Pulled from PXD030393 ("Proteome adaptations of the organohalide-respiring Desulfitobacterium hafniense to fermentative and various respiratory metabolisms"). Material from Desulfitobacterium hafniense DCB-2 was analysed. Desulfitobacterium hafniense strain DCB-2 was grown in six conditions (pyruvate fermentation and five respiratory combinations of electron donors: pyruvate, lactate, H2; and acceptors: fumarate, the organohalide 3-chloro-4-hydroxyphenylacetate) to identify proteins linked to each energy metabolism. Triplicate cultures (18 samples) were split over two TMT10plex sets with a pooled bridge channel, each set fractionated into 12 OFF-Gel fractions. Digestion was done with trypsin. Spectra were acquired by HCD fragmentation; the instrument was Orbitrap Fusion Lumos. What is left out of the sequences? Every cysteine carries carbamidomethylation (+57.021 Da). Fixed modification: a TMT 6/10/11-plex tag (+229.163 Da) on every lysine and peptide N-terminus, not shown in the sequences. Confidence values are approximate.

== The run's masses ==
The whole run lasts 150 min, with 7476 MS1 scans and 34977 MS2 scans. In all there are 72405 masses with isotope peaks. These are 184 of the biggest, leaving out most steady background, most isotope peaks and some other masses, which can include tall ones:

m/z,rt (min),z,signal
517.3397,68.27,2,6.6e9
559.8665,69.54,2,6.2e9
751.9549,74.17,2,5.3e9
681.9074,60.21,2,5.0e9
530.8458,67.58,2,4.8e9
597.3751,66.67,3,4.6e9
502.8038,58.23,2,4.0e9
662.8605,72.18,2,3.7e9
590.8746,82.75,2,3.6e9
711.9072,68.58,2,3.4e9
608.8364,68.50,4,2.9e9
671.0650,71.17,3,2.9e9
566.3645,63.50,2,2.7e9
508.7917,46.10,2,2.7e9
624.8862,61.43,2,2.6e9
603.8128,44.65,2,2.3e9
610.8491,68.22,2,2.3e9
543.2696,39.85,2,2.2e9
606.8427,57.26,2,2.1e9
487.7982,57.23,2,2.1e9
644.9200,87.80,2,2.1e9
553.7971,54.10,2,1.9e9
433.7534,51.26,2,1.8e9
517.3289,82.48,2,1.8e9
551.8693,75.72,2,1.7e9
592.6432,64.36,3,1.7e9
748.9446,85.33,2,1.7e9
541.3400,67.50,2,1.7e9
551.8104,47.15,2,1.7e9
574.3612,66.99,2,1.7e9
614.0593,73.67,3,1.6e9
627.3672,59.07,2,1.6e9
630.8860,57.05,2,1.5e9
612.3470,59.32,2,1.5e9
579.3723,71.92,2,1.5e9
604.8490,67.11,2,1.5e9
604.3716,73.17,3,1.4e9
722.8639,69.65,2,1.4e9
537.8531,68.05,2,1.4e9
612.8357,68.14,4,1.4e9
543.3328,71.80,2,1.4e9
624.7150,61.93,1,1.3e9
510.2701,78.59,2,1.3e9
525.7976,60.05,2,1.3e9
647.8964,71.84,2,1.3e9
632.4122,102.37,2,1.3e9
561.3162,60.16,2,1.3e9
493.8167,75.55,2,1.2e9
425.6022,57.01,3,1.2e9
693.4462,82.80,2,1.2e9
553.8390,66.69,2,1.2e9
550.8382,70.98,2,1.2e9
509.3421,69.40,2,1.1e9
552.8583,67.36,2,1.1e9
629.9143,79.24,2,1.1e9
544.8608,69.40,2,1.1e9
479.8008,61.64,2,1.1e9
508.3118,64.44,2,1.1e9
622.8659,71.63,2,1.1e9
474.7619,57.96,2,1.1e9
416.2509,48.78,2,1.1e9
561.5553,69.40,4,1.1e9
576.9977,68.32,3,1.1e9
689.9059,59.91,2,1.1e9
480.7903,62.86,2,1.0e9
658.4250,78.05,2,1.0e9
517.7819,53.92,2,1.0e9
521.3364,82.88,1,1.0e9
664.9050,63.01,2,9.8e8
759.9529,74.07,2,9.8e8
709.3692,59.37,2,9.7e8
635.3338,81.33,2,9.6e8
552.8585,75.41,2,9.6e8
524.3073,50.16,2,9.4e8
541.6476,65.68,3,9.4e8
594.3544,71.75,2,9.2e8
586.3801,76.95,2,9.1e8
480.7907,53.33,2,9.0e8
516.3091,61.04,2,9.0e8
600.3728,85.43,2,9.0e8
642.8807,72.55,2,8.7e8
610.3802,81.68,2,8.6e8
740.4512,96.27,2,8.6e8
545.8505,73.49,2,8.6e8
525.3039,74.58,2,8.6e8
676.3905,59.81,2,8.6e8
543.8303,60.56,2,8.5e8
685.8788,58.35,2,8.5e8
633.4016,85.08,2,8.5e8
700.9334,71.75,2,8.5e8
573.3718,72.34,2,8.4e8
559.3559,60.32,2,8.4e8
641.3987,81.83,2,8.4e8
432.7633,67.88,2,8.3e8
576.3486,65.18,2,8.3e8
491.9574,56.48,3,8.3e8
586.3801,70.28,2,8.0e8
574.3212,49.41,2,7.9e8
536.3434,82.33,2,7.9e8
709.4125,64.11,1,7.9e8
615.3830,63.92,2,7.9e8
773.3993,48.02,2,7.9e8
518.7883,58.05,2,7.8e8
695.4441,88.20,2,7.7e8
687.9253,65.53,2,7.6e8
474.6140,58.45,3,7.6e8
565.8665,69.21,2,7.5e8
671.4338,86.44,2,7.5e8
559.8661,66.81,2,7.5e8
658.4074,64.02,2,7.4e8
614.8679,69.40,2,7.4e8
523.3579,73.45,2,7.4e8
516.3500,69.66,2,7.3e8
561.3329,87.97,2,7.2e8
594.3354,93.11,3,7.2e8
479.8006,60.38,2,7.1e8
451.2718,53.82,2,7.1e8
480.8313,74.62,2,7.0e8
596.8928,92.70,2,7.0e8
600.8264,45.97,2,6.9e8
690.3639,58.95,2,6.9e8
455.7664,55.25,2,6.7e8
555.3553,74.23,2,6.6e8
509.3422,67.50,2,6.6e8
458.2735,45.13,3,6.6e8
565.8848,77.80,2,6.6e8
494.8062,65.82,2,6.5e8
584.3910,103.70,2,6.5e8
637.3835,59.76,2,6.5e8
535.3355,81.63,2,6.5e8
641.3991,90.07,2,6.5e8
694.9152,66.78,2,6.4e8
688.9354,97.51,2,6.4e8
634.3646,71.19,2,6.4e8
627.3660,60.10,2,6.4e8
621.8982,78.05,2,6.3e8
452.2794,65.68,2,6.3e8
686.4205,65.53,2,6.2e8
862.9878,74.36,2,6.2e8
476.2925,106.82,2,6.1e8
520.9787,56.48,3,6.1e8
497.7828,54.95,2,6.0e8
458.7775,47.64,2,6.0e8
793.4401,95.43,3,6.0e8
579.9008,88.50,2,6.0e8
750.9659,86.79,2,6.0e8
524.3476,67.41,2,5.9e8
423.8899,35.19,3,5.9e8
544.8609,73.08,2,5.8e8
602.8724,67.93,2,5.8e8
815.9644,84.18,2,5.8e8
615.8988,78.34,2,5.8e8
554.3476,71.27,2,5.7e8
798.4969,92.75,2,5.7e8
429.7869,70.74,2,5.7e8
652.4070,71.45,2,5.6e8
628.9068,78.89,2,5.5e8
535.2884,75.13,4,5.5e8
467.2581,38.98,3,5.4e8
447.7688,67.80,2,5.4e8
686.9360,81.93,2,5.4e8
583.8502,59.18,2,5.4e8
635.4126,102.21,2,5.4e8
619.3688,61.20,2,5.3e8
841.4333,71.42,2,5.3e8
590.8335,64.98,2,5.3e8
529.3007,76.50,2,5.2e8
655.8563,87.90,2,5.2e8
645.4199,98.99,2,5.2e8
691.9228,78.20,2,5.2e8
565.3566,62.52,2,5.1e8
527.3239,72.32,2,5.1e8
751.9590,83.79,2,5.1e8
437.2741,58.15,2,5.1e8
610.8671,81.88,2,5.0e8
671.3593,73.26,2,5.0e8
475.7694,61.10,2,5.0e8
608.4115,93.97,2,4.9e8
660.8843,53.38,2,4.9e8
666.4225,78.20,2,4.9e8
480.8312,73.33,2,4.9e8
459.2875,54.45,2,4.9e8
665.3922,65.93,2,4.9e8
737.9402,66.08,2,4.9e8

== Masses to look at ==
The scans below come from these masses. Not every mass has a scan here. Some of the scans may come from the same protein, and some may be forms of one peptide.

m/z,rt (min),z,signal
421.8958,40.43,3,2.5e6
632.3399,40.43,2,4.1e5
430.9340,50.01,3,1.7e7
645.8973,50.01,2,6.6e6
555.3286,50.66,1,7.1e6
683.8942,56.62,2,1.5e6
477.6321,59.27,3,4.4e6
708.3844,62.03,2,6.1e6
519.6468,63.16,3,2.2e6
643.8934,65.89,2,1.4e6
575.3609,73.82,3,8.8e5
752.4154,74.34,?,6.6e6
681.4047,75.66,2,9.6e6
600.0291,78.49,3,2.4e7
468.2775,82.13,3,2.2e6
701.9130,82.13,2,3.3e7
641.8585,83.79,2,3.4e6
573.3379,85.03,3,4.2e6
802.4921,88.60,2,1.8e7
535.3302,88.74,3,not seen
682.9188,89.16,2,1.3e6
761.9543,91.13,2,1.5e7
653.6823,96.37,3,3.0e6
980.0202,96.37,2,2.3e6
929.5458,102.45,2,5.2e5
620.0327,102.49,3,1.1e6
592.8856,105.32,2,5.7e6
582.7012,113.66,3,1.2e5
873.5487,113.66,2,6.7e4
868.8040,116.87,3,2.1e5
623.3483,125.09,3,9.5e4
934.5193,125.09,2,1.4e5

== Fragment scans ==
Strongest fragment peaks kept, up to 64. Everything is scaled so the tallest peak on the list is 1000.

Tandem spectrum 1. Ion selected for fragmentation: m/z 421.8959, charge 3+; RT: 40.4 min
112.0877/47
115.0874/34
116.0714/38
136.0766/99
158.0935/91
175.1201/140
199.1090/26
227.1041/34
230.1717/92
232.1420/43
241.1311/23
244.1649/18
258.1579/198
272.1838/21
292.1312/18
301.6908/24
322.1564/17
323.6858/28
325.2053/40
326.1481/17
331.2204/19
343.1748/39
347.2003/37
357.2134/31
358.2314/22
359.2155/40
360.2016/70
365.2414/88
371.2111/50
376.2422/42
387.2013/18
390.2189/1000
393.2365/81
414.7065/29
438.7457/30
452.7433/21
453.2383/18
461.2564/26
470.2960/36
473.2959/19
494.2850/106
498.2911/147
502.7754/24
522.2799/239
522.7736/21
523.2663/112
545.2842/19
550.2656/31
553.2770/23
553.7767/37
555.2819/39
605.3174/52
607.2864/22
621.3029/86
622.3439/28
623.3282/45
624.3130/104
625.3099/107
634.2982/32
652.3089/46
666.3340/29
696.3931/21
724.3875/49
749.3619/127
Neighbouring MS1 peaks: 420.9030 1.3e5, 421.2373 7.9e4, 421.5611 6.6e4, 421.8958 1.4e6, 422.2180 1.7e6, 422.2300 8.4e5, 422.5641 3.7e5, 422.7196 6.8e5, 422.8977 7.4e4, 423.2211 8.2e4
Fragment ions: {"175.1201": "y1", "232.1420": "y2", "360.2016": "y3", "523.2663": "y4", "652.3089": "y5", "749.3619": "y6", "453.2383": "y7++", "359.2155": "b1", "371.2111": "b4++", "452.7433": "b5++", "545.2842": "b7++", "158.0935": "y1-NH3", "343.1748": "y3-NH3", "634.2982": "y5-H2O", "498.2911": "b2-NH3", "724.3875": "b4-NH3", "331.2204": "a1", "112.0877": "R-NH3 immonium", "136.0766": "Y immonium", "230.1717": "intact tag"}
Matches:
- ERPEYQGR [99%]
From: Uncharacterized protein (Dhaf_0728, B8FW06)

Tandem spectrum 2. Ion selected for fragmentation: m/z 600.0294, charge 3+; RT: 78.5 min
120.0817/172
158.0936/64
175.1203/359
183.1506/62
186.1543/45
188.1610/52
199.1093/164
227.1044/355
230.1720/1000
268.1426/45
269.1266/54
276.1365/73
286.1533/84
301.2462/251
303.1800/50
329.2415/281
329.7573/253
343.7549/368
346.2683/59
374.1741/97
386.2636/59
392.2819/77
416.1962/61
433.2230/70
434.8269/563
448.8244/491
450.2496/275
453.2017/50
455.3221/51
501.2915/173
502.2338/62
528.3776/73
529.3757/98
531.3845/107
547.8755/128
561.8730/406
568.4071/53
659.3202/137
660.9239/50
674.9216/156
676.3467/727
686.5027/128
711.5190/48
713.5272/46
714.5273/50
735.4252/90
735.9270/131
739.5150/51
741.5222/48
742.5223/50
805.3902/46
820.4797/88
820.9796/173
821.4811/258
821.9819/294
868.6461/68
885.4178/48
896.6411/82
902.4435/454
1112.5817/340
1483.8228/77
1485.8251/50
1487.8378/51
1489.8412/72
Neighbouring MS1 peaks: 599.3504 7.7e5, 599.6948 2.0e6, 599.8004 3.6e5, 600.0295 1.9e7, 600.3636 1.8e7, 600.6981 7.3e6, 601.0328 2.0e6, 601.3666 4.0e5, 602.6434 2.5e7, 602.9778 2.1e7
Fragment ions: {"175.1203": "y1", "303.1800": "y2", "450.2496": "y3", "676.3467": "y5", "805.3902": "y6", "902.4435": "y7", "1112.5817": "y9", "735.4252": "y10++", "329.2415": "b1", "686.5027": "b2", "343.7549": "b2++", "392.2819": "b3++", "896.6411": "b4", "448.8244": "b4++", "561.8730": "b6++", "674.9216": "b8++", "158.0936": "y1-NH3", "286.1533": "y2-NH3", "433.2230": "y3-NH3", "659.3202": "y5-NH3", "885.4178": "y7-NH3", "301.2462": "a1", "868.6461": "a4", "199.1093": "int. PE-CO", "227.1044": "int. PE", "276.1365": "int. FQ", "374.1741": "int. PEF", "453.2017": "int. PEPE", "455.3221": "int. KP", "502.2338": "int. PEFQ", "568.4071": "int. KPL", "120.0817": "F immonium", "230.1720": "intact tag", "735.9270": "y10++ isotope"}
Matches:
- VKPLPEPEFQR [99%]
From: Uncharacterized protein (Dhaf_0658, B8FVT7)

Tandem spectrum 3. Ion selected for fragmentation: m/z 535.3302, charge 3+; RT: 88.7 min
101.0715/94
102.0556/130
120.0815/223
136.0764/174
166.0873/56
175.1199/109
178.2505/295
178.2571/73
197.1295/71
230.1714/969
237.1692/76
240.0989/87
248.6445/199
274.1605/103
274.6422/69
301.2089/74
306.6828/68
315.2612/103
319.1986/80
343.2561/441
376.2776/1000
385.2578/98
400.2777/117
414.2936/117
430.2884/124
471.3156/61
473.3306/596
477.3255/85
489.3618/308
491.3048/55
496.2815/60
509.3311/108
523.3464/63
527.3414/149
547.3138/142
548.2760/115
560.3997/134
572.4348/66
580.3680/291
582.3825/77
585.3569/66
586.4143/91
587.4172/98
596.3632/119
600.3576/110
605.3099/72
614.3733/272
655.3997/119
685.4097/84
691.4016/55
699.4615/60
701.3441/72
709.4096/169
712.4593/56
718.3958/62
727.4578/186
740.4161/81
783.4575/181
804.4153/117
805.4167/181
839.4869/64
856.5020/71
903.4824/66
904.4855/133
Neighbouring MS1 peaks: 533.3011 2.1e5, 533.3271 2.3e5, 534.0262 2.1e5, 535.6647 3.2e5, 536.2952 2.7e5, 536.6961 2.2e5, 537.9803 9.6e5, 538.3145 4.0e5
Fragment ions: {"376.2776": "y1", "489.3618": "y2", "560.3997": "y3", "343.2561": "b1", "430.2884": "b2", "527.3414": "b3", "614.3733": "b4", "727.4578": "b5", "856.5020": "b6", "509.3311": "b3-H2O", "596.3632": "b4-H2O", "315.2612": "a1", "699.4615": "a5", "102.0556": "E immonium", "230.1714": "intact tag"}
Matches:
- LSPSLESTALK [99%]
From: MazG nucleotide pyrophosphohydrolase (Dhaf_4426, B8FVM9)
Likely co-fragmented peptide: GIM[Oxidation]EQVILPK (3+, m/z 534.66): b2 400.2777, y2 473.3306, b3 547.3138, y3 586.4143, b5 804.4153, b6 903.4824

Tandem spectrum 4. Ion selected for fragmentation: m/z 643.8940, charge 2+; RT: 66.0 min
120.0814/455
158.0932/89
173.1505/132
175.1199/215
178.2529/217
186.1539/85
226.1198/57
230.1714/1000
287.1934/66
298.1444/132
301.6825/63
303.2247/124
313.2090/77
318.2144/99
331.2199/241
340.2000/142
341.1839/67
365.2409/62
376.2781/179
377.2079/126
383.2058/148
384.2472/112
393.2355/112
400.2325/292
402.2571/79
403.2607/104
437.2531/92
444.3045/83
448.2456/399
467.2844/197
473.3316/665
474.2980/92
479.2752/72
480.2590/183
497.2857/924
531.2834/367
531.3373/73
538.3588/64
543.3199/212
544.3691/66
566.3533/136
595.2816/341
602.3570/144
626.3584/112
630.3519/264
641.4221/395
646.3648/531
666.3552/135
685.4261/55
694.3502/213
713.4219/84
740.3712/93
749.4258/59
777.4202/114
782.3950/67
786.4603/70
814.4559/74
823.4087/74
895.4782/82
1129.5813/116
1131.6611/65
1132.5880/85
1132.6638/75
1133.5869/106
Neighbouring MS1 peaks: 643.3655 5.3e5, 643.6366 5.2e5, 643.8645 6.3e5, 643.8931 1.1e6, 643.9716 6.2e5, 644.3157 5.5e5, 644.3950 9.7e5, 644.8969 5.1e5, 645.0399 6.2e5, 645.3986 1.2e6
Fragment ions: {"376.2781": "y1", "473.3316": "y2", "544.3691": "y3", "641.4221": "y4", "331.2199": "b1", "444.3045": "b2", "531.3373": "b3", "646.3648": "b4", "814.4559": "b6", "303.2247": "a1", "786.4603": "a6", "230.1714": "intact tag"}
Matches:
- TLSN[Deamidated]PAPK [99%]
From: Dihydropteroate synthase DHPS (Dhaf_2792, B8FX97)

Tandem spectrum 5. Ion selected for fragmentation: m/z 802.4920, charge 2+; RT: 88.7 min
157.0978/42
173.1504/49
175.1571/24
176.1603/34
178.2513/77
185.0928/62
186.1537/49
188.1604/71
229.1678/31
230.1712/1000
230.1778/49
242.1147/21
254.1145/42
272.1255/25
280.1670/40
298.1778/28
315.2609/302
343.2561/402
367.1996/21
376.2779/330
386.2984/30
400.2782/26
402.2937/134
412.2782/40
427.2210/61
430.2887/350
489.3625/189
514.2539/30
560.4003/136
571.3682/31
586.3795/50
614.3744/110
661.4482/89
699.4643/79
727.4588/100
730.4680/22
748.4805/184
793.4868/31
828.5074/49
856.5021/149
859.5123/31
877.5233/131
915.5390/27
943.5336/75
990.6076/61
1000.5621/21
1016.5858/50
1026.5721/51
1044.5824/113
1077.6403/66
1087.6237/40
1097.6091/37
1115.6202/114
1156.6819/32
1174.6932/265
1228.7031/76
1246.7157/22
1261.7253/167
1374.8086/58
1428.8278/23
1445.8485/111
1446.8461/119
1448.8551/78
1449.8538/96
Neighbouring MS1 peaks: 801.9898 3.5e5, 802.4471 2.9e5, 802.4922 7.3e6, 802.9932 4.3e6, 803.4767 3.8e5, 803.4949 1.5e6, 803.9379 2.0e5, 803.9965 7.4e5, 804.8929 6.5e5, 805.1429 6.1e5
Same neutral mass as scan 3, at another charge and at about the same time. Recurring here: that scan's b1, b2, b4, b5, b6, y1, y2 and y3.
Fragment ions: {"376.2779": "y1", "489.3625": "y2", "560.4003": "y3", "661.4482": "y4", "748.4805": "y5", "877.5233": "y6", "990.6076": "y7", "1077.6403": "y8", "1174.6932": "y9", "1261.7253": "y10", "343.2561": "b1", "430.2887": "b2", "614.3744": "b4", "727.4588": "b5", "856.5021": "b6", "943.5336": "b7", "1044.5824": "b8", "1115.6202": "b9", "1228.7031": "b10", "730.4680": "y5-H2O", "859.5123": "y6-H2O", "1156.6819": "y9-H2O", "412.2782": "b2-H2O", "1026.5721": "b8-H2O", "1097.6091": "b9-H2O", "315.2609": "a1", "402.2937": "a2", "586.3795": "a4", "699.4643": "a5", "828.5074": "a6", "915.5390": "a7", "1016.5858": "a8", "1087.6237": "a9", "793.4868": "prec-H2O++", "157.0978": "int. SP-CO", "185.0928": "int. SP", "254.1145": "int. SPS-H2O", "272.1255": "int. SPS", "280.1670": "int. PSL-H2O", "298.1778": "int. PSL", "427.2210": "int. PSLE", "514.2539": "int. PSLES", "230.1712": "intact tag"}
Matches:
- LSPSLESTALK [99%]
From: MazG nucleotide pyrophosphohydrolase (Dhaf_4426, B8FVM9)

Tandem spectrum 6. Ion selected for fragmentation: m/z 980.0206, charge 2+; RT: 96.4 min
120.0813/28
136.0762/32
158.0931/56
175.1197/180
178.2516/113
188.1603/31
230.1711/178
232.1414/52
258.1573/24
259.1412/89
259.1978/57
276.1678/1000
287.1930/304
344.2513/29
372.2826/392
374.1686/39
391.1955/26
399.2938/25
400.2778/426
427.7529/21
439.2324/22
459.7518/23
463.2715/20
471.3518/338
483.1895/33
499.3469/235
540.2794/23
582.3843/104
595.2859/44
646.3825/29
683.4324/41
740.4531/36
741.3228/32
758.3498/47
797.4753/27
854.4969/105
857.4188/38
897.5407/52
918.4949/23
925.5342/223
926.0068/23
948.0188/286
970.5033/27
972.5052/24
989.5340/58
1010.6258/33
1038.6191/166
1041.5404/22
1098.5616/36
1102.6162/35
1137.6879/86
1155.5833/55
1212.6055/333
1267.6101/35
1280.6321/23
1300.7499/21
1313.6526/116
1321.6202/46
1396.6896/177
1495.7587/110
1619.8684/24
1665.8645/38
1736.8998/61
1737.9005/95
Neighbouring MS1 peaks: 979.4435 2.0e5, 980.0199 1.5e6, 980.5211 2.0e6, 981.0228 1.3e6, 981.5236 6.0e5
Fragment ions: {"175.1197": "y1", "276.1678": "y2", "391.1955": "y3", "595.2859": "y5", "758.3498": "y6", "857.4188": "y7", "970.5033": "y8", "1041.5404": "y9", "1098.5616": "y10", "1155.5833": "y11", "1212.6055": "y12", "1313.6526": "y13", "287.1930": "b1", "400.2778": "b2", "499.3469": "b3", "646.3825": "b4", "918.4949": "b8", "989.5340": "b9", "1102.6162": "b10", "158.0931": "y1-NH3", "258.1573": "y2-H2O", "259.1412": "y2-NH3", "374.1686": "y3-NH3", "741.3228": "y6-NH3", "1396.6896": "y14-CH4SO", "1495.7587": "y15-CH4SO", "582.3843": "b4-CH4SO", "683.4324": "b5-CH4SO", "740.4531": "b6-CH4SO", "797.4753": "b7-CH4SO", "854.4969": "b8-CH4SO", "925.5342": "b9-CH4SO", "1038.6191": "b10-CH4SO", "1137.6879": "b11-CH4SO", "1300.7499": "b12-CH4SO", "1619.8684": "b15-CH4SO", "1665.8645": "b15-H2O", "259.1978": "a1", "372.2826": "a2", "471.3518": "a3", "948.0188": "prec-CH4SO++", "483.1895": "int. YGFD", "120.0813": "F immonium", "136.0762": "Y immonium", "230.1711": "intact tag"}
Matches:
- GIVM[Oxidation]TGGGALVYGFDTR [99%]
From: Cell shape-determining protein MreB (mreB, B8FZ06)

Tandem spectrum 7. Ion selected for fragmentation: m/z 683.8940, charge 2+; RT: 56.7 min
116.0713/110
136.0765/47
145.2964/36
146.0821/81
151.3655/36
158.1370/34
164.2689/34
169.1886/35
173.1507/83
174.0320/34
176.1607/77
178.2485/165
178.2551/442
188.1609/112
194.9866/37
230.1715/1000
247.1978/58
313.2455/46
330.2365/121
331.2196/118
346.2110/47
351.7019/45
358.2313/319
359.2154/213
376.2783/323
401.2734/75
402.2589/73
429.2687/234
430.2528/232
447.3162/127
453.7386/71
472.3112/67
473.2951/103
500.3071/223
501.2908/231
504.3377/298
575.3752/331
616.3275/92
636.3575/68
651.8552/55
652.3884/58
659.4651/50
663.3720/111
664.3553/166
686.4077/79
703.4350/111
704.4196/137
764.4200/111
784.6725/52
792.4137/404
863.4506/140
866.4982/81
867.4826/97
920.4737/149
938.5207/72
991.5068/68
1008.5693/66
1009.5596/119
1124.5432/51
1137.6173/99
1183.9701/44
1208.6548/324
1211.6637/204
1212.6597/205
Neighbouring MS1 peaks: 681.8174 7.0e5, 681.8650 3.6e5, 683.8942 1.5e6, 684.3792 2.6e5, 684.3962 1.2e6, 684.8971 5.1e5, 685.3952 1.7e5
Fragment ions: {"376.2783": "y1", "447.3162": "y2", "504.3377": "y3", "575.3752": "y4", "704.4196": "y5", "867.4826": "y6", "938.5207": "y7", "1009.5596": "y8", "358.2313": "b1", "429.2687": "b2", "500.3071": "b3", "663.3720": "b4", "792.4137": "b5", "863.4506": "b6", "920.4737": "b7", "991.5068": "b8", "330.2365": "a1", "401.2734": "a2", "472.3112": "a3", "764.4200": "a5", "136.0765": "Y immonium", "230.1715": "intact tag"}
Matches:
- QAAYQ[Deamidated]AGAK [90%]
From: Cell shape-determining protein MreB (mreB, B8FZ06)

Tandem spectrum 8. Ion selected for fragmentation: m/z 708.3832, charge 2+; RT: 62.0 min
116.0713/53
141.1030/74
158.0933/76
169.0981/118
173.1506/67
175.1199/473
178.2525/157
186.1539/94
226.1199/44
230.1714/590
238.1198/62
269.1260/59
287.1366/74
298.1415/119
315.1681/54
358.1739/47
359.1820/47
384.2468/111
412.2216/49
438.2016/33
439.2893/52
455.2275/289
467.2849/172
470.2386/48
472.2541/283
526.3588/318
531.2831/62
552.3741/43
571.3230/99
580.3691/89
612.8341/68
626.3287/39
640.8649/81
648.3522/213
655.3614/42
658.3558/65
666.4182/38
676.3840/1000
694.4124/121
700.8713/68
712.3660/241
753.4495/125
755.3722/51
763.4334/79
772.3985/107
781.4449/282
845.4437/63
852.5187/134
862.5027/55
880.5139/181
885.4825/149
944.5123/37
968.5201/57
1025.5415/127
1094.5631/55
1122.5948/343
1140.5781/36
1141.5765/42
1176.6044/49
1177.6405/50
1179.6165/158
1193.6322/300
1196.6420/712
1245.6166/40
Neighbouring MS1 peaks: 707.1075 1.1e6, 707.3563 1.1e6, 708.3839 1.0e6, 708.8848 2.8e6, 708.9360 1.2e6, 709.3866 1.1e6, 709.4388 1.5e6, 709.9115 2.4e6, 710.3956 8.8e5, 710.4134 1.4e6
Fragment ions: {"175.1199": "y1", "472.2541": "y4", "571.3230": "y5", "658.3558": "y6", "772.3985": "y7", "885.4825": "y8", "384.2468": "b2", "531.2831": "b3", "845.4437": "b6", "944.5123": "b7", "158.0933": "y1-NH3", "287.1366": "y2-NH3", "358.1739": "y3-NH3", "455.2275": "y4-NH3", "755.3722": "y7-NH3", "968.5201": "y9-CH4SO", "1025.5415": "y10-CH4SO", "467.2849": "b3-CH4SO", "580.3691": "b4-CH4SO", "694.4124": "b5-CH4SO", "781.4449": "b6-CH4SO", "880.5139": "b7-CH4SO", "1177.6405": "b10-CH4SO", "676.3840": "prec-CH4SO++", "298.1415": "int. PAE", "315.1681": "int. INS", "230.1714": "intact tag"}
Matches:
- PGM[Oxidation]INSVPAER [95%]
From: Dihydropteroate synthase DHPS (Dhaf_2792, B8FX97)

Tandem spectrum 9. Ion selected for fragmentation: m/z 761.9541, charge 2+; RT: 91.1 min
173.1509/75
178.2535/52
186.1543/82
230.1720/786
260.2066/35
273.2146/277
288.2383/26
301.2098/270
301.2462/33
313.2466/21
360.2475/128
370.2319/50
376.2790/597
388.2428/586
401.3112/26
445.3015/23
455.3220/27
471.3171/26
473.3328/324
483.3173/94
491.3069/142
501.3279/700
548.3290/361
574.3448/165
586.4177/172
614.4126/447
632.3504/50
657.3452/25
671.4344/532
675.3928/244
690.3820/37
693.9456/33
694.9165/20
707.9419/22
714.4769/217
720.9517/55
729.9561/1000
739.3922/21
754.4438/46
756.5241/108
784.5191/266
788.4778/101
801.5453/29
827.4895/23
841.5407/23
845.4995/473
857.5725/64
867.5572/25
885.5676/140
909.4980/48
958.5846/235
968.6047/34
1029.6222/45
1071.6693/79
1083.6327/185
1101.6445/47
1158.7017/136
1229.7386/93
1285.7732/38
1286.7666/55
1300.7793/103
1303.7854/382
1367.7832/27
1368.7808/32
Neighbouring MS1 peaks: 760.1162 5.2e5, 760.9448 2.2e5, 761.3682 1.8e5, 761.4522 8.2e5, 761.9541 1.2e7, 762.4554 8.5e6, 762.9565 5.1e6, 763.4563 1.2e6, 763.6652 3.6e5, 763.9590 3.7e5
Fragment ions: {"376.2790": "y1", "491.3069": "y2", "739.3922": "y4", "909.4980": "y6", "301.2098": "b1", "388.2428": "b2", "501.3279": "b3", "614.4126": "b4", "671.4344": "b5", "784.5191": "b6", "885.5676": "b7", "574.3448": "y3-CH4SO", "675.3928": "y4-CH4SO", "788.4778": "y5-CH4SO", "845.4995": "y6-CH4SO", "958.5846": "y7-CH4SO", "1071.6693": "y8-CH4SO", "1158.7017": "y9-CH4SO", "370.2319": "b2-H2O", "483.3173": "b3-H2O", "867.5572": "b7-H2O", "968.6047": "b8-CH4SO", "1083.6327": "b9-CH4SO", "273.2146": "a1", "360.2475": "a2", "473.3328": "a3", "586.4177": "a4", "756.5241": "a6", "857.5725": "a7", "729.9561": "prec-CH4SO++", "230.1720": "intact tag"}
Matches:
- ASLIGLTM[Oxidation]DK [99%]
From: Dihydropteroate synthase DHPS (Dhaf_2792, B8FX97)

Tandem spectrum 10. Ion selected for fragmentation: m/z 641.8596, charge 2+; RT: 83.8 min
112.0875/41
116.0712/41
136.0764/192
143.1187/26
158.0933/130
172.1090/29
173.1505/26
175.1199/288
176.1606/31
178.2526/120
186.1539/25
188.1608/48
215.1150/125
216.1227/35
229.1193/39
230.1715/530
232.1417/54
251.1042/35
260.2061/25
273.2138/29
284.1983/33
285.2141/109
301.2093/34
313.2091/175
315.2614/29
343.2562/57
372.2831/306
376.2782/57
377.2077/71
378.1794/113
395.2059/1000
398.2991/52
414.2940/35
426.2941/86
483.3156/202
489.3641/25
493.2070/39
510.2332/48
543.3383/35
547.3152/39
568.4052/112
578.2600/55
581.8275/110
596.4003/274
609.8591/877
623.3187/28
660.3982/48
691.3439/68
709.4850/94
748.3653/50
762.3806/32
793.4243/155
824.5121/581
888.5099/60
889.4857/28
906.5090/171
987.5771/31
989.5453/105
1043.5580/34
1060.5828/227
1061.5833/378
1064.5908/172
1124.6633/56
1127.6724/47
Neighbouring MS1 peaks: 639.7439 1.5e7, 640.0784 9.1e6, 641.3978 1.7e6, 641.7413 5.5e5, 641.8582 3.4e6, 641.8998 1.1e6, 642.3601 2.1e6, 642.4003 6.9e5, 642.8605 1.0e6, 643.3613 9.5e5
Fragment ions: {"175.1199": "y1", "232.1417": "y2", "395.2059": "y3", "510.2332": "y4", "623.3187": "y5", "793.4243": "y7", "906.5090": "y8", "377.2077": "b1", "547.3152": "b3", "660.3982": "b4", "888.5099": "b6", "158.0933": "y1-NH3", "215.1150": "y2-NH3", "378.1794": "y3-NH3", "493.2070": "y4-NH3", "889.4857": "y8-NH3", "426.2941": "b2-CH4SO", "483.3156": "b3-CH4SO", "596.4003": "b4-CH4SO", "709.4850": "b5-CH4SO", "824.5121": "b6-CH4SO", "987.5771": "b7-CH4SO", "609.8591": "prec-CH4SO++", "284.1983": "int. IGI", "112.0875": "R-NH3 immonium", "136.0764": "Y immonium", "230.1715": "intact tag"}
Matches:
- M[Oxidation]IGIIDYGR [99%]
From: Imidazole glycerol phosphate synthase subunit HisH (hisH, B8FP22)

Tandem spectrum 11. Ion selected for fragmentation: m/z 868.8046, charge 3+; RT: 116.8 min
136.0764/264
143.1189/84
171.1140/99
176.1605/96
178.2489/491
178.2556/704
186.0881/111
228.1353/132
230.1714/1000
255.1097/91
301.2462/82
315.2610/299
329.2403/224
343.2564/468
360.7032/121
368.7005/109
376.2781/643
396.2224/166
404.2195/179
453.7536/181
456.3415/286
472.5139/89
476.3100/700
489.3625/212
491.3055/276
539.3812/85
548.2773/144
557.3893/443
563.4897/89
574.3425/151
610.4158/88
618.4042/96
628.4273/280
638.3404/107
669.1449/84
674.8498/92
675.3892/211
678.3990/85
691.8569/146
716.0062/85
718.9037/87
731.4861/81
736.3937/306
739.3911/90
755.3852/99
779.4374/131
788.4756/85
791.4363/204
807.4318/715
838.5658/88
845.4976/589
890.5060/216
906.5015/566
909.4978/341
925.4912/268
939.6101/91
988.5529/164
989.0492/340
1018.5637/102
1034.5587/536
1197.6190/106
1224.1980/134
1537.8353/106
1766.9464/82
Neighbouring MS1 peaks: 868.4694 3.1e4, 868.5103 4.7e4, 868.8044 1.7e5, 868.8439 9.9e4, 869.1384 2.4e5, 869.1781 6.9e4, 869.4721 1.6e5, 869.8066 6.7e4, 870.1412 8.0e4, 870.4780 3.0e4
Compared with scan 9, the neutral mass is about 1081.50 Da heavier. The peaks in common include scan 9's y1, y2, y4 and y6.
Fragment ions: {"376.2781": "y1", "491.3055": "y2", "638.3404": "y3", "739.3911": "y4", "909.4978": "y6", "329.2403": "b1", "476.3100": "b2", "736.3937": "b4", "807.4318": "b5", "906.5015": "b6", "1034.5587": "b7", "1197.6190": "b8", "574.3425": "y3-CH4SO", "675.3892": "y4-CH4SO", "788.4756": "y5-CH4SO", "845.4976": "y6-CH4SO", "301.2462": "a1", "779.4374": "a5", "136.0764": "Y immonium", "230.1714": "intact tag"}
Matches:
- VFPM[Dioxidation]AVQYNASLIGLTM[Oxidation]DK [90%]
From: Dihydropteroate synthase DHPS (Dhaf_2792, B8FX97)

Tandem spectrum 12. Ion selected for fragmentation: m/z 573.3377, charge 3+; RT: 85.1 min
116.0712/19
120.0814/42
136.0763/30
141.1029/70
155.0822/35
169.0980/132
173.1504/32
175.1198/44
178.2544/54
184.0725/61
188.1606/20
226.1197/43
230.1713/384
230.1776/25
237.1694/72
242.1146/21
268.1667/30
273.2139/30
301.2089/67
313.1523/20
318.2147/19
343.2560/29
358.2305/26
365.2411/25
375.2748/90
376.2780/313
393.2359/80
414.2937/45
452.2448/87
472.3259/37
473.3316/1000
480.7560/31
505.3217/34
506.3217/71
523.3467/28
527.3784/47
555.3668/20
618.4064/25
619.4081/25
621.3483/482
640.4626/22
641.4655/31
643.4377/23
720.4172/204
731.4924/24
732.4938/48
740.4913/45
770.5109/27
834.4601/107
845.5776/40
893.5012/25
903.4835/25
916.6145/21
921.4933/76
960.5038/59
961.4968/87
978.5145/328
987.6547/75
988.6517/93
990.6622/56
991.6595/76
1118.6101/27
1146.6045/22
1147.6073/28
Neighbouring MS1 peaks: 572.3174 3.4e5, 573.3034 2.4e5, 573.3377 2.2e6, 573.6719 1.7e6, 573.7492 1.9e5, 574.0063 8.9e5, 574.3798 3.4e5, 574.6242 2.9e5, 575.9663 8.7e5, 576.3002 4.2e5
Fragment ions: none
Matches: unknown

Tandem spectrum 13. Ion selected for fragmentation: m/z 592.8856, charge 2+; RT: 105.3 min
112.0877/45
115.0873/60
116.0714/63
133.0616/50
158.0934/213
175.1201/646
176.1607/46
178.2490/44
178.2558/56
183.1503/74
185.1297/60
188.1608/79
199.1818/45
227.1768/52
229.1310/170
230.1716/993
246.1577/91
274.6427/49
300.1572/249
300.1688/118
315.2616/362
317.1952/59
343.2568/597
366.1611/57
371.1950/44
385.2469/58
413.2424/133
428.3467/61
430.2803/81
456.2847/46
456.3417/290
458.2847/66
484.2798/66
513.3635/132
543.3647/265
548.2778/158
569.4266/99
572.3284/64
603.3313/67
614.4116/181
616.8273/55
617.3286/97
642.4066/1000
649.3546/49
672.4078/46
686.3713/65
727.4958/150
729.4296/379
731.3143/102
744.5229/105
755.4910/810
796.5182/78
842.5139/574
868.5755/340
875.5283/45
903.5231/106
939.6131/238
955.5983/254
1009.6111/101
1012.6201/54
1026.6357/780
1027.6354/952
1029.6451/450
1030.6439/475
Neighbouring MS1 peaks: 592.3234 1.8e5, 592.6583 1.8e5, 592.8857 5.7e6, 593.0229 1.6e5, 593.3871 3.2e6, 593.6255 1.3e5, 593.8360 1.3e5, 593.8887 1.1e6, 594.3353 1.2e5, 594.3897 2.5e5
Fragment ions: {"175.1201": "y1", "246.1577": "y2", "317.1952": "y3", "430.2803": "y4", "543.3647": "y5", "672.4078": "y6", "729.4296": "y7", "842.5139": "y8", "343.2568": "b1", "456.3417": "b2", "513.3635": "b3", "642.4066": "b4", "755.4910": "b5", "868.5755": "b6", "939.6131": "b7", "158.0934": "y1-NH3", "229.1310": "y2-NH3", "300.1688": "y3-NH3", "315.2616": "a1", "428.3467": "a2", "614.4116": "a4", "727.4958": "a5", "185.1297": "int. LA", "199.1818": "int. IL-CO", "227.1768": "int. IL", "300.1572": "int. IGE", "413.2424": "int. IGEI", "112.0877": "R-NH3 immonium", "230.1716": "intact tag"}
Matches:
- LIGEILAAR [99%]
From: Transcriptional regulator, XRE family (Dhaf_1442, B8FNX1)

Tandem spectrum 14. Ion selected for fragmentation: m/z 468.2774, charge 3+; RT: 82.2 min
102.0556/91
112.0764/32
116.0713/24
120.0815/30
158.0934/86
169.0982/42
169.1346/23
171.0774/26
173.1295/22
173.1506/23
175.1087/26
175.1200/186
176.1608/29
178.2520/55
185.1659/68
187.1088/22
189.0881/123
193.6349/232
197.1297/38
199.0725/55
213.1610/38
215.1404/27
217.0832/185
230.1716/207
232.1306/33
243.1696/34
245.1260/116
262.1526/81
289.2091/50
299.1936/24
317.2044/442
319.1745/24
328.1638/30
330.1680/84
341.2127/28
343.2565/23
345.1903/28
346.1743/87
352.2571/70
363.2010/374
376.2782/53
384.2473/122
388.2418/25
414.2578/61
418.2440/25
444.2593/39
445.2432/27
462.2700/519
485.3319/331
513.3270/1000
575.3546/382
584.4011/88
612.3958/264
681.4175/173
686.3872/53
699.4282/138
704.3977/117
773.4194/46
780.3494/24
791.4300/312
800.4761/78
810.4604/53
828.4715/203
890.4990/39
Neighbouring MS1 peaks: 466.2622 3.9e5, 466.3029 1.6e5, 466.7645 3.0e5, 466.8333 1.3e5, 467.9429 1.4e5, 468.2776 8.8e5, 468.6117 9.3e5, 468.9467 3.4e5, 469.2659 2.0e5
Fragment ions: {"175.1200": "y1", "262.1526": "y2", "363.2010": "y3", "462.2700": "y4", "575.3546": "y5", "704.3977": "y6", "791.4300": "y7", "890.4990": "y8", "317.2044": "b1", "414.2578": "b2", "513.3270": "b3", "612.3958": "b4", "699.4282": "b5", "828.4715": "b6", "158.0934": "y1-NH3", "245.1260": "y2-NH3", "345.1903": "y3-H2O", "346.1743": "y3-NH3", "444.2593": "y4-H2O", "445.2432": "y4-NH3", "686.3872": "y6-H2O", "773.4194": "y7-H2O", "681.4175": "b5-H2O", "810.4604": "b6-H2O", "289.2091": "a1", "485.3319": "a3", "584.4011": "a4", "800.4761": "a6", "169.0982": "int. VS-H2O", "169.1346": "int. PV-CO", "171.0774": "int. TS-H2O", "185.1659": "int. LV-CO", "187.1088": "int. VS", "189.0881": "int. TS", "197.1297": "int. PV", "199.0725": "int. SE-H2O", "213.1610": "int. LV", "217.0832": "int. SE", "330.1680": "int. SEL", "102.0556": "E immonium", "230.1716": "intact tag"}
Matches:
- SPVVSELVTSR [99%]
From: Methyl-accepting chemotaxis sensory transducer (Dhaf_3136, B8G098)

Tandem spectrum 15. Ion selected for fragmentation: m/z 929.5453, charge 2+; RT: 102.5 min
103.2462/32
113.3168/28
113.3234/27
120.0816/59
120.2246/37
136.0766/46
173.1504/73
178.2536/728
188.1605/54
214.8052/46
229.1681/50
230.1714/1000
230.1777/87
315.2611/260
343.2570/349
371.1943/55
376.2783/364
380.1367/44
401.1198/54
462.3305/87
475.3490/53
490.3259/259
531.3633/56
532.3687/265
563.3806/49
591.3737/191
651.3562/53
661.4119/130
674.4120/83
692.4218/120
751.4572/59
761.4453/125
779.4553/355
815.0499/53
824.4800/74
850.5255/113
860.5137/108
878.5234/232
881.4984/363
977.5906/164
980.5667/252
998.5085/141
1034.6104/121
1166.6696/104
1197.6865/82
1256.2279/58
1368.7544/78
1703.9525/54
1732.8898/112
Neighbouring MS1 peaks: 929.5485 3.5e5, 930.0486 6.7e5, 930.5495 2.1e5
Fragment ions: {"376.2783": "y1", "475.3490": "y2", "532.3687": "y3", "661.4119": "y4", "824.4800": "y5", "881.4984": "y6", "980.5667": "y7", "1166.6696": "y9", "1368.7544": "y11", "343.2570": "b1", "490.3259": "b2", "591.3737": "b3", "692.4218": "b4", "779.4553": "b5", "878.5234": "b6", "977.5906": "b7", "1034.6104": "b8", "1197.6865": "b9", "674.4120": "b4-H2O", "761.4453": "b5-H2O", "860.5137": "b6-H2O", "315.2611": "a1", "462.3305": "a2", "563.3806": "a3", "751.4572": "a5", "850.5255": "a6", "120.0816": "F immonium", "136.0766": "Y immonium", "230.1714": "intact tag"}
Matches:
- LFTTSVVGYEGVK [99%]
From: Hydroxylamine reductase (hcp, B8FWP2)

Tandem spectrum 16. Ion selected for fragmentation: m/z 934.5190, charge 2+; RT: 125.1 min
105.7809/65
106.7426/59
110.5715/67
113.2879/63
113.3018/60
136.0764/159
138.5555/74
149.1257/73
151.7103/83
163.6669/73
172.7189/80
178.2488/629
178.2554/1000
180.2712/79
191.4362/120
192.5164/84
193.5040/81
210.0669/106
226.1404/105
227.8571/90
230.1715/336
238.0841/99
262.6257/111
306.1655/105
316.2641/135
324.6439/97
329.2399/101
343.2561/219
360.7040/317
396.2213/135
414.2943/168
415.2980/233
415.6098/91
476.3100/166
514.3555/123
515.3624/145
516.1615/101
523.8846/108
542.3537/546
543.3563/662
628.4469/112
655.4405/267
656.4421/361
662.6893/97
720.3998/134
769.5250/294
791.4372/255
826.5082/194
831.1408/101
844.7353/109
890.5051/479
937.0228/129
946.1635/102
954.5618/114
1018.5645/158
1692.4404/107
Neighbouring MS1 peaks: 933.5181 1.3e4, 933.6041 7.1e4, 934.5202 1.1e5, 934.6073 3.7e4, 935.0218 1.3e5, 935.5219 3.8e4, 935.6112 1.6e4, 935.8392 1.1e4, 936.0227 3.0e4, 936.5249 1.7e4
Fragment ions: {"415.2980": "y4", "329.2399": "b1", "476.3100": "b2", "720.3998": "b4", "791.4372": "b5", "890.5051": "b6", "1018.5645": "b7", "826.5082": "b6-CH4SO", "954.5618": "b7-CH4SO", "136.0764": "Y immonium", "230.1715": "intact tag"}
Matches:
- VFPM[Oxidation]AVQYNASLIGL [95%]
- VFP[Oxidation]MAVQYNASLIGL [5%]
The doubt is over which residue is modified.
From: Dihydropteroate synthase DHPS (Dhaf_2792, B8FX97)

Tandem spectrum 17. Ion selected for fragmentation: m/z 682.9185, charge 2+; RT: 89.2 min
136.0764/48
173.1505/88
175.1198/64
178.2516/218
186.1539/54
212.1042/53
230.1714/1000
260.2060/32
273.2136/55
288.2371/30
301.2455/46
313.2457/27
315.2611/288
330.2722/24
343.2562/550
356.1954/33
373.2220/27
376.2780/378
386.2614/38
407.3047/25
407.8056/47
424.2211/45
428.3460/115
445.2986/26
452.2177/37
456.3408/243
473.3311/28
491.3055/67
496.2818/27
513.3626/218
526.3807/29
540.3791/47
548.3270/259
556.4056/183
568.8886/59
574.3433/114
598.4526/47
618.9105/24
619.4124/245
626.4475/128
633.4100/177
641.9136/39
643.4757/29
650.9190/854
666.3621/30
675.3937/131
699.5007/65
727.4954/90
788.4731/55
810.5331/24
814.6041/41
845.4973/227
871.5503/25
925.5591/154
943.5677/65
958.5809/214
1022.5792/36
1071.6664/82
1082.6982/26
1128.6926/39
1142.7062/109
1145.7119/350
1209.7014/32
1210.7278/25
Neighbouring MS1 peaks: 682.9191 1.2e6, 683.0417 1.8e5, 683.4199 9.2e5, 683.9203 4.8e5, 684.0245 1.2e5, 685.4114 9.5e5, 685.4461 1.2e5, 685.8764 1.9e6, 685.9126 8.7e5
Relative to scan 9, the neutral mass is about 158.07 Da lighter. Recurring here: scan 9's y1 and y2. Shifted by that mass: scan 9's b3 to 343.2562 (b1 here), b4 to 456.3408 (b2 here), b5 to 513.3626 (b3 here), b6 to 626.4475 (b4 here), b7 to 727.4954 (b5 here).
Fragment ions: {"376.2780": "y1", "491.3055": "y2", "1022.5792": "y7", "343.2562": "b1", "456.3408": "b2", "513.3626": "b3", "626.4475": "b4", "727.4954": "b5", "574.3433": "y3-CH4SO", "675.3937": "y4-CH4SO", "788.4731": "y5-CH4SO", "845.4973": "y6-CH4SO", "958.5809": "y7-CH4SO", "810.5331": "b6-CH4SO", "925.5591": "b7-CH4SO", "315.2611": "a1", "428.3460": "a2", "598.4526": "a4", "699.5007": "a5", "650.9190": "prec-CH4SO++", "230.1714": "intact tag"}
Matches:
- LIGLTM[Oxidation]DK [99%]
From: Dihydropteroate synthase DHPS (Dhaf_2792, B8FX97)

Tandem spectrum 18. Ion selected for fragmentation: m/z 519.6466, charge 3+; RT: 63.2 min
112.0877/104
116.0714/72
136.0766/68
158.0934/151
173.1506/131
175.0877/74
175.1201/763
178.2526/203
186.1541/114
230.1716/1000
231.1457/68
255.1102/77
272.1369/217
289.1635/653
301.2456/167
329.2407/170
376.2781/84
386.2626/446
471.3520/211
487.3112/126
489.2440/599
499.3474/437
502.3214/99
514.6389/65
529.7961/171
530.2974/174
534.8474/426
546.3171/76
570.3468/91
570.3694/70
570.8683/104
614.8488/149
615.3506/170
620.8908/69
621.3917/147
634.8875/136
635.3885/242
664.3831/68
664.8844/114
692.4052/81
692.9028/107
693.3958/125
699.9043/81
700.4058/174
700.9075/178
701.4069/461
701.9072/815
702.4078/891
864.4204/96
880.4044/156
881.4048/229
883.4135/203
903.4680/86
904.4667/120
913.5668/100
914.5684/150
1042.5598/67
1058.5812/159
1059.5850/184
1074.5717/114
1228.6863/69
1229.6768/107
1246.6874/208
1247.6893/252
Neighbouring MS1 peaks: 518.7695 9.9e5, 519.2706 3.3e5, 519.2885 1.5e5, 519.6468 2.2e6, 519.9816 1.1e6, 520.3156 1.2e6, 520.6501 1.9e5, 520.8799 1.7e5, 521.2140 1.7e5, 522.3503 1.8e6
Fragment ions: {"175.1201": "y1", "289.1635": "y2", "489.2440": "y4", "1058.5812": "y7", "529.7961": "y7++", "1228.6863": "y9", "614.8488": "y9++", "329.2407": "b1", "386.2626": "b2", "499.3474": "b3", "534.8474": "b6++", "570.3694": "b7++", "634.8875": "b8++", "158.0934": "y1-NH3", "272.1369": "y2-NH3", "301.2456": "a1", "471.3520": "a3", "570.3468": "int. PKD", "112.0877": "R-NH3 immonium", "230.1716": "intact tag", "530.2974": "y7++ isotope", "615.3506": "y9++ isotope", "1059.5850": "y7 isotope"}
Matches:
- VGIPKDAENR [99%]
From: Dihydropteroate synthase DHPS (Dhaf_2792, B8FX97)

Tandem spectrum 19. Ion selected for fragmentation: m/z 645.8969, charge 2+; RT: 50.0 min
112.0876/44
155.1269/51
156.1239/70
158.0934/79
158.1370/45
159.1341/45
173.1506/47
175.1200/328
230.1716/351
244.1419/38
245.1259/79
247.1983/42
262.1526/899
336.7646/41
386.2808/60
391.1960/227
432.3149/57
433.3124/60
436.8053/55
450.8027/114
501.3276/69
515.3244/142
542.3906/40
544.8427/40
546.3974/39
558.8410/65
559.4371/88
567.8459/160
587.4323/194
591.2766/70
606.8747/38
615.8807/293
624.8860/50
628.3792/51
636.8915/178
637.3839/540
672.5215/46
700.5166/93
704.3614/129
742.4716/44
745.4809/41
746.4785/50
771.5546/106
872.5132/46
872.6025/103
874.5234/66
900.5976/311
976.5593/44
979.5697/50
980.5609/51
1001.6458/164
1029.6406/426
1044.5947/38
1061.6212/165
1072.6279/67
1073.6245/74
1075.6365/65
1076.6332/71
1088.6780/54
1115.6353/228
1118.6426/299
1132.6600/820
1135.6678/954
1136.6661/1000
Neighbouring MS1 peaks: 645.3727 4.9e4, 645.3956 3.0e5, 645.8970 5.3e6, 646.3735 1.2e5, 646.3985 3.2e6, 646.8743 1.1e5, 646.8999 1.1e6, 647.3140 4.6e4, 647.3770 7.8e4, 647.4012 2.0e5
Fragment ions: {"175.1200": "y1", "262.1526": "y2", "391.1960": "y3", "591.2766": "y5", "704.3614": "y6", "587.4323": "b1", "700.5166": "b2", "771.5546": "b3", "900.5976": "b4", "450.8027": "b4++", "1029.6406": "b5", "515.3244": "b5++", "558.8410": "b6++", "158.0934": "y1-NH3", "244.1419": "y2-H2O", "245.1259": "y2-NH3", "559.4371": "a1", "672.5215": "a2", "872.6025": "a4", "1001.6458": "a5", "636.8915": "prec-H2O++", "637.3839": "prec-NH3++", "112.0876": "R-NH3 immonium", "230.1716": "intact tag"}
Matches:
- KLAEESR [99%]
From: Methyl-accepting chemotaxis sensory transducer (Dhaf_3136, B8G098)

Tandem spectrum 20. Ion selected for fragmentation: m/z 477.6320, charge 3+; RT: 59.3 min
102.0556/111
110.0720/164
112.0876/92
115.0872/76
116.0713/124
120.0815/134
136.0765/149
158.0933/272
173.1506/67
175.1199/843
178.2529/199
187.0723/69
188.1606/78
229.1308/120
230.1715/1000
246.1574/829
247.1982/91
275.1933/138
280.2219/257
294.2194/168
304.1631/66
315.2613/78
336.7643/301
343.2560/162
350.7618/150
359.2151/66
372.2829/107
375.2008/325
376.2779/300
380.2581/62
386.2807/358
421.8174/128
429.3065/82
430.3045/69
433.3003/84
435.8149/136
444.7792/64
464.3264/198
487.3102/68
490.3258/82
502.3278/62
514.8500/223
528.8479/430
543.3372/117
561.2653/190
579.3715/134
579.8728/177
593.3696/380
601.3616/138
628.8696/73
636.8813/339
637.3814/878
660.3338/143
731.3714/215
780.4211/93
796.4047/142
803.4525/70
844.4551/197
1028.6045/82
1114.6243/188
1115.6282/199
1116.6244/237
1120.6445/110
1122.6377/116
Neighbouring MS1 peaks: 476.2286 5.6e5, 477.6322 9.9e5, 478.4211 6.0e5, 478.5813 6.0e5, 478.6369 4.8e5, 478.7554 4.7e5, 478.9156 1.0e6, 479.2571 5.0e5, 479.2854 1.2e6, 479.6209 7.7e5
Fragment ions: {"175.1199": "y1", "246.1574": "y2", "375.2008": "y3", "561.2653": "y5", "660.3338": "y6", "731.3714": "y7", "844.4551": "y8", "294.2194": "b1++", "350.7618": "b2++", "386.2807": "b3++", "435.8149": "b4++", "464.3264": "b5++", "528.8479": "b6++", "593.3696": "b7++", "158.0933": "y1-NH3", "229.1308": "y2-NH3", "102.0556": "E immonium", "112.0876": "R-NH3 immonium", "230.1715": "intact tag"}
Matches:
- KIAVGEEAR [99%]
From: Cell shape-determining protein MreB (mreB, B8FZ06)

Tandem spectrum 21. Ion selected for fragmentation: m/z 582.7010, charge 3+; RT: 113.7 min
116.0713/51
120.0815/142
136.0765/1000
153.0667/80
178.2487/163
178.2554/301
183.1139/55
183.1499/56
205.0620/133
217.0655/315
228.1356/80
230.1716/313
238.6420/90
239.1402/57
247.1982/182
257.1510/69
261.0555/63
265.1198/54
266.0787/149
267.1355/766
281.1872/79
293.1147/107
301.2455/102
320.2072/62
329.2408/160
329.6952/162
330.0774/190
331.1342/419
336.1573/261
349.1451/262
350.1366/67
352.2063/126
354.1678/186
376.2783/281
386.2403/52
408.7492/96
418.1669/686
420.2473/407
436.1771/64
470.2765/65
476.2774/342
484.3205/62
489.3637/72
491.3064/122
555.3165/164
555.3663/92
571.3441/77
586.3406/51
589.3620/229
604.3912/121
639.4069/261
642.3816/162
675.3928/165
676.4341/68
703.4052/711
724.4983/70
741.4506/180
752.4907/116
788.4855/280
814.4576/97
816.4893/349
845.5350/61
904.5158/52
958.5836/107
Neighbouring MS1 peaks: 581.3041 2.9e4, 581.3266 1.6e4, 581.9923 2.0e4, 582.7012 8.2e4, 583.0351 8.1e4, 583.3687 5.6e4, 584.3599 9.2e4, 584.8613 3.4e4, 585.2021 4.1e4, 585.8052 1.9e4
Fragment ions: {"376.2783": "y1", "491.3064": "y2", "604.3912": "y3", "845.5350": "y6", "675.3928": "b5", "958.5836": "b8", "586.3406": "b4-H2O", "230.1716": "intact tag"}
Matches:
- SVTSALIGIAIDK [90%]
From: Beta-lactamase (Dhaf_0282, B8G0T1)

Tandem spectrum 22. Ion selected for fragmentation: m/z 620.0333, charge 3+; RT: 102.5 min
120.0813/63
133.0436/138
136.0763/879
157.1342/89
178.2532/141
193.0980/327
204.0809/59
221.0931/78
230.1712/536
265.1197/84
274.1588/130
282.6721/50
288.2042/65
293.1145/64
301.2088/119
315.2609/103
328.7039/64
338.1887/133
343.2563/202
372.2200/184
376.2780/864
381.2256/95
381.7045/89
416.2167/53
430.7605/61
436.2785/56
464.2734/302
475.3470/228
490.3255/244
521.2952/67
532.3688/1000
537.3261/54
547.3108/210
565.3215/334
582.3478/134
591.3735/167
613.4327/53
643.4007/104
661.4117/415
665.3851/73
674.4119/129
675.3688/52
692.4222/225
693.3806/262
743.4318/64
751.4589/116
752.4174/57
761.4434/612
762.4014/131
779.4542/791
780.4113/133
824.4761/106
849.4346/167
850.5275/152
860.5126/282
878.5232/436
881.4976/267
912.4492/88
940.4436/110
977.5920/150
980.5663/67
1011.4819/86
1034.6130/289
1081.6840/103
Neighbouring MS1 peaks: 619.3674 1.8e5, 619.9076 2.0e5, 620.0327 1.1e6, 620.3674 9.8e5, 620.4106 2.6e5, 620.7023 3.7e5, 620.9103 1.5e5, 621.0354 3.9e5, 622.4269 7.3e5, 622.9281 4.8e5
The same neutral mass as scan 15, at another charge and at about the same time. Shared peaks include that scan's b8, y1, y2, y3, y4, y5, y6 and y7.
Fragment ions: {"376.2780": "y1", "475.3470": "y2", "532.3688": "y3", "661.4117": "y4", "824.4761": "y5", "881.4976": "y6", "980.5663": "y7", "343.2563": "b1", "490.3255": "b2", "591.3735": "b3", "692.4222": "b4", "779.4542": "b5", "878.5232": "b6", "977.5920": "b7", "1034.6130": "b8", "643.4007": "y4-H2O", "674.4119": "b4-H2O", "761.4434": "b5-H2O", "860.5126": "b6-H2O", "315.2609": "a1", "751.4589": "a5", "850.5275": "a6", "193.0980": "int. GY-CO", "221.0931": "int. GY", "265.1197": "int. YE-CO", "293.1145": "int. YE", "120.0813": "F immonium", "136.0763": "Y immonium", "230.1712": "intact tag"}
Matches:
- LFTTSVVGYEGVK [99%]
From: Hydroxylamine reductase (hcp, B8FWP2)

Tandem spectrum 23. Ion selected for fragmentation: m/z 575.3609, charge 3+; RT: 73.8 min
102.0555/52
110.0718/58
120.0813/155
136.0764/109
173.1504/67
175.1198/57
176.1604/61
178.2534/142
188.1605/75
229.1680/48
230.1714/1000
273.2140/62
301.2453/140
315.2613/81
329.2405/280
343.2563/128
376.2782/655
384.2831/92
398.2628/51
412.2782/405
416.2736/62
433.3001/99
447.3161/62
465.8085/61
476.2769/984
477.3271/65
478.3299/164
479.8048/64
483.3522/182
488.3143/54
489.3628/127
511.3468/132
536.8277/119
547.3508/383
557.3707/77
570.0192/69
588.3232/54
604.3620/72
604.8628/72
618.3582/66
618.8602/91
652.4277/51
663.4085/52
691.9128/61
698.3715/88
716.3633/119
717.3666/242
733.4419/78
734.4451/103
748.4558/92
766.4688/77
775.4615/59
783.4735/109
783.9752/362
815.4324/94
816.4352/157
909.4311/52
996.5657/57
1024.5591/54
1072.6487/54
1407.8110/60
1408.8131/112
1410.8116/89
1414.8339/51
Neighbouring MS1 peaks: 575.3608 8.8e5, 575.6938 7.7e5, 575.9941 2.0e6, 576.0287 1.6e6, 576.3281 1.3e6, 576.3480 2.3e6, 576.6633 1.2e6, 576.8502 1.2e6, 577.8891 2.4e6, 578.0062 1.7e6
Fragment ions: {"376.2782": "y1", "489.3628": "y2", "652.4277": "y3", "766.4688": "y4", "1024.5591": "y6", "343.2563": "b1", "479.8048": "b4++", "1072.6487": "b5", "536.8277": "b5++", "618.3582": "b6++", "748.4558": "y4-H2O", "315.2613": "a1", "102.0555": "E immonium", "136.0764": "Y immonium", "230.1714": "intact tag", "618.8602": "b6++ isotope"}
Matches:
- LKEENYLK [99%]
From: protein adenylyltransferase (Dhaf_1130, B8FZW6)

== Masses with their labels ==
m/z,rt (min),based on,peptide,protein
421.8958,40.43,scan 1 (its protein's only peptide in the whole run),ERPEYQGR,Uncharacterized protein (B8FW06) (rests on one peptide)
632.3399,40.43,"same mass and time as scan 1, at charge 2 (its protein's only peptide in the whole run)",ERPEYQGR,Uncharacterized protein (B8FW06) (rests on one peptide)
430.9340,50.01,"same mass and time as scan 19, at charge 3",KLAEESR,Methyl-accepting chemotaxis sensory transducer (B8G098)
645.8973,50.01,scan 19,KLAEESR,Methyl-accepting chemotaxis sensory transducer (B8G098)
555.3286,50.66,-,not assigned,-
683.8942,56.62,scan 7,QAAYQ[Deamidated]AGAK,mreB
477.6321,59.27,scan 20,KIAVGEEAR,mreB
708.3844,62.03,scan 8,PGM[Oxidation]INSVPAER,Dihydropteroate synthase DHPS (B8FX97)
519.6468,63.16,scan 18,VGIPKDAENR,Dihydropteroate synthase DHPS (B8FX97)
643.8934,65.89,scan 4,TLSN[Deamidated]PAPK,Dihydropteroate synthase DHPS (B8FX97)
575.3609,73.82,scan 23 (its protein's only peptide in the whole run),LKEENYLK,protein adenylyltransferase (B8FZW6) (rests on one peptide)
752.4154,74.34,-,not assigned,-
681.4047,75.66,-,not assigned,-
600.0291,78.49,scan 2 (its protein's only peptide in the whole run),VKPLPEPEFQR,Uncharacterized protein (B8FVT7) (rests on one peptide)
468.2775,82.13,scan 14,SPVVSELVTSR,Methyl-accepting chemotaxis sensory transducer (B8G098)
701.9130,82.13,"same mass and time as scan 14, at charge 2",SPVVSELVTSR,Methyl-accepting chemotaxis sensory transducer (B8G098)
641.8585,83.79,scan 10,M[Oxidation]IGIIDYGR,hisH
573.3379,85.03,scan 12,not assigned,-
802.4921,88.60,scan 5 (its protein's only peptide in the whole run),LSPSLESTALK,MazG nucleotide pyrophosphohydrolase (B8FVM9) (rests on one peptide)
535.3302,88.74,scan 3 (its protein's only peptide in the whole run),LSPSLESTALK,MazG nucleotide pyrophosphohydrolase (B8FVM9) (rests on one peptide)
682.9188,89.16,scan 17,LIGLTM[Oxidation]DK,Dihydropteroate synthase DHPS (B8FX97)
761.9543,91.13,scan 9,ASLIGLTM[Oxidation]DK,Dihydropteroate synthase DHPS (B8FX97)
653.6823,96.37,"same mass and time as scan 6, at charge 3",GIVM[Oxidation]TGGGALVYGFDTR,mreB
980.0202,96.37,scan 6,GIVM[Oxidation]TGGGALVYGFDTR,mreB
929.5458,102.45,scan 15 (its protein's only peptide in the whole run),LFTTSVVGYEGVK,hcp (rests on one peptide)
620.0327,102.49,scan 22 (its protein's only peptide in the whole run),LFTTSVVGYEGVK,hcp (rests on one peptide)
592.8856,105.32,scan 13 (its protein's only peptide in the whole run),LIGEILAAR,"Transcriptional regulator, XRE family (B8FNX1) (rests on one peptide)"
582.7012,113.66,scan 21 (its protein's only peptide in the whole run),SVTSALIGIAIDK,Beta-lactamase (B8G0T1) (rests on one peptide)
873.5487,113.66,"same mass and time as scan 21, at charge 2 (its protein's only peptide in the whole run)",SVTSALIGIAIDK,Beta-lactamase (B8G0T1) (rests on one peptide)
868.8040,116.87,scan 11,VFPM[Dioxidation]AVQYNASLIGLTM[Oxidation]DK,Dihydropteroate synthase DHPS (B8FX97)
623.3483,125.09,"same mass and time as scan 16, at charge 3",VFPM[Oxidation]AVQYNASLIGL (site uncertain),Dihydropteroate synthase DHPS (B8FX97)
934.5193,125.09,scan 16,VFPM[Oxidation]AVQYNASLIGL (site uncertain),Dihydropteroate synthase DHPS (B8FX97)

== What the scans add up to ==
- Scans 4, 8, 9, 11, 16, 17 and 18: 7 peptides of Dihydropteroate synthase DHPS (Dhaf_2792, B8FX97). These scans cover residues 94-104, 110-138 and 187-194 of its 264 residues.
- Scans 6, 7 and 20: 3 peptides of Cell shape-determining protein MreB (mreB, B8FZ06). These scans cover residues 41-49, 117-125 and 281-297 of its 328 residues.
- Scans 14 and 19: 2 peptides of Methyl-accepting chemotaxis sensory transducer (Dhaf_3136, B8G098). These scans cover residues 136-146 and 538-544 of its 678 residues.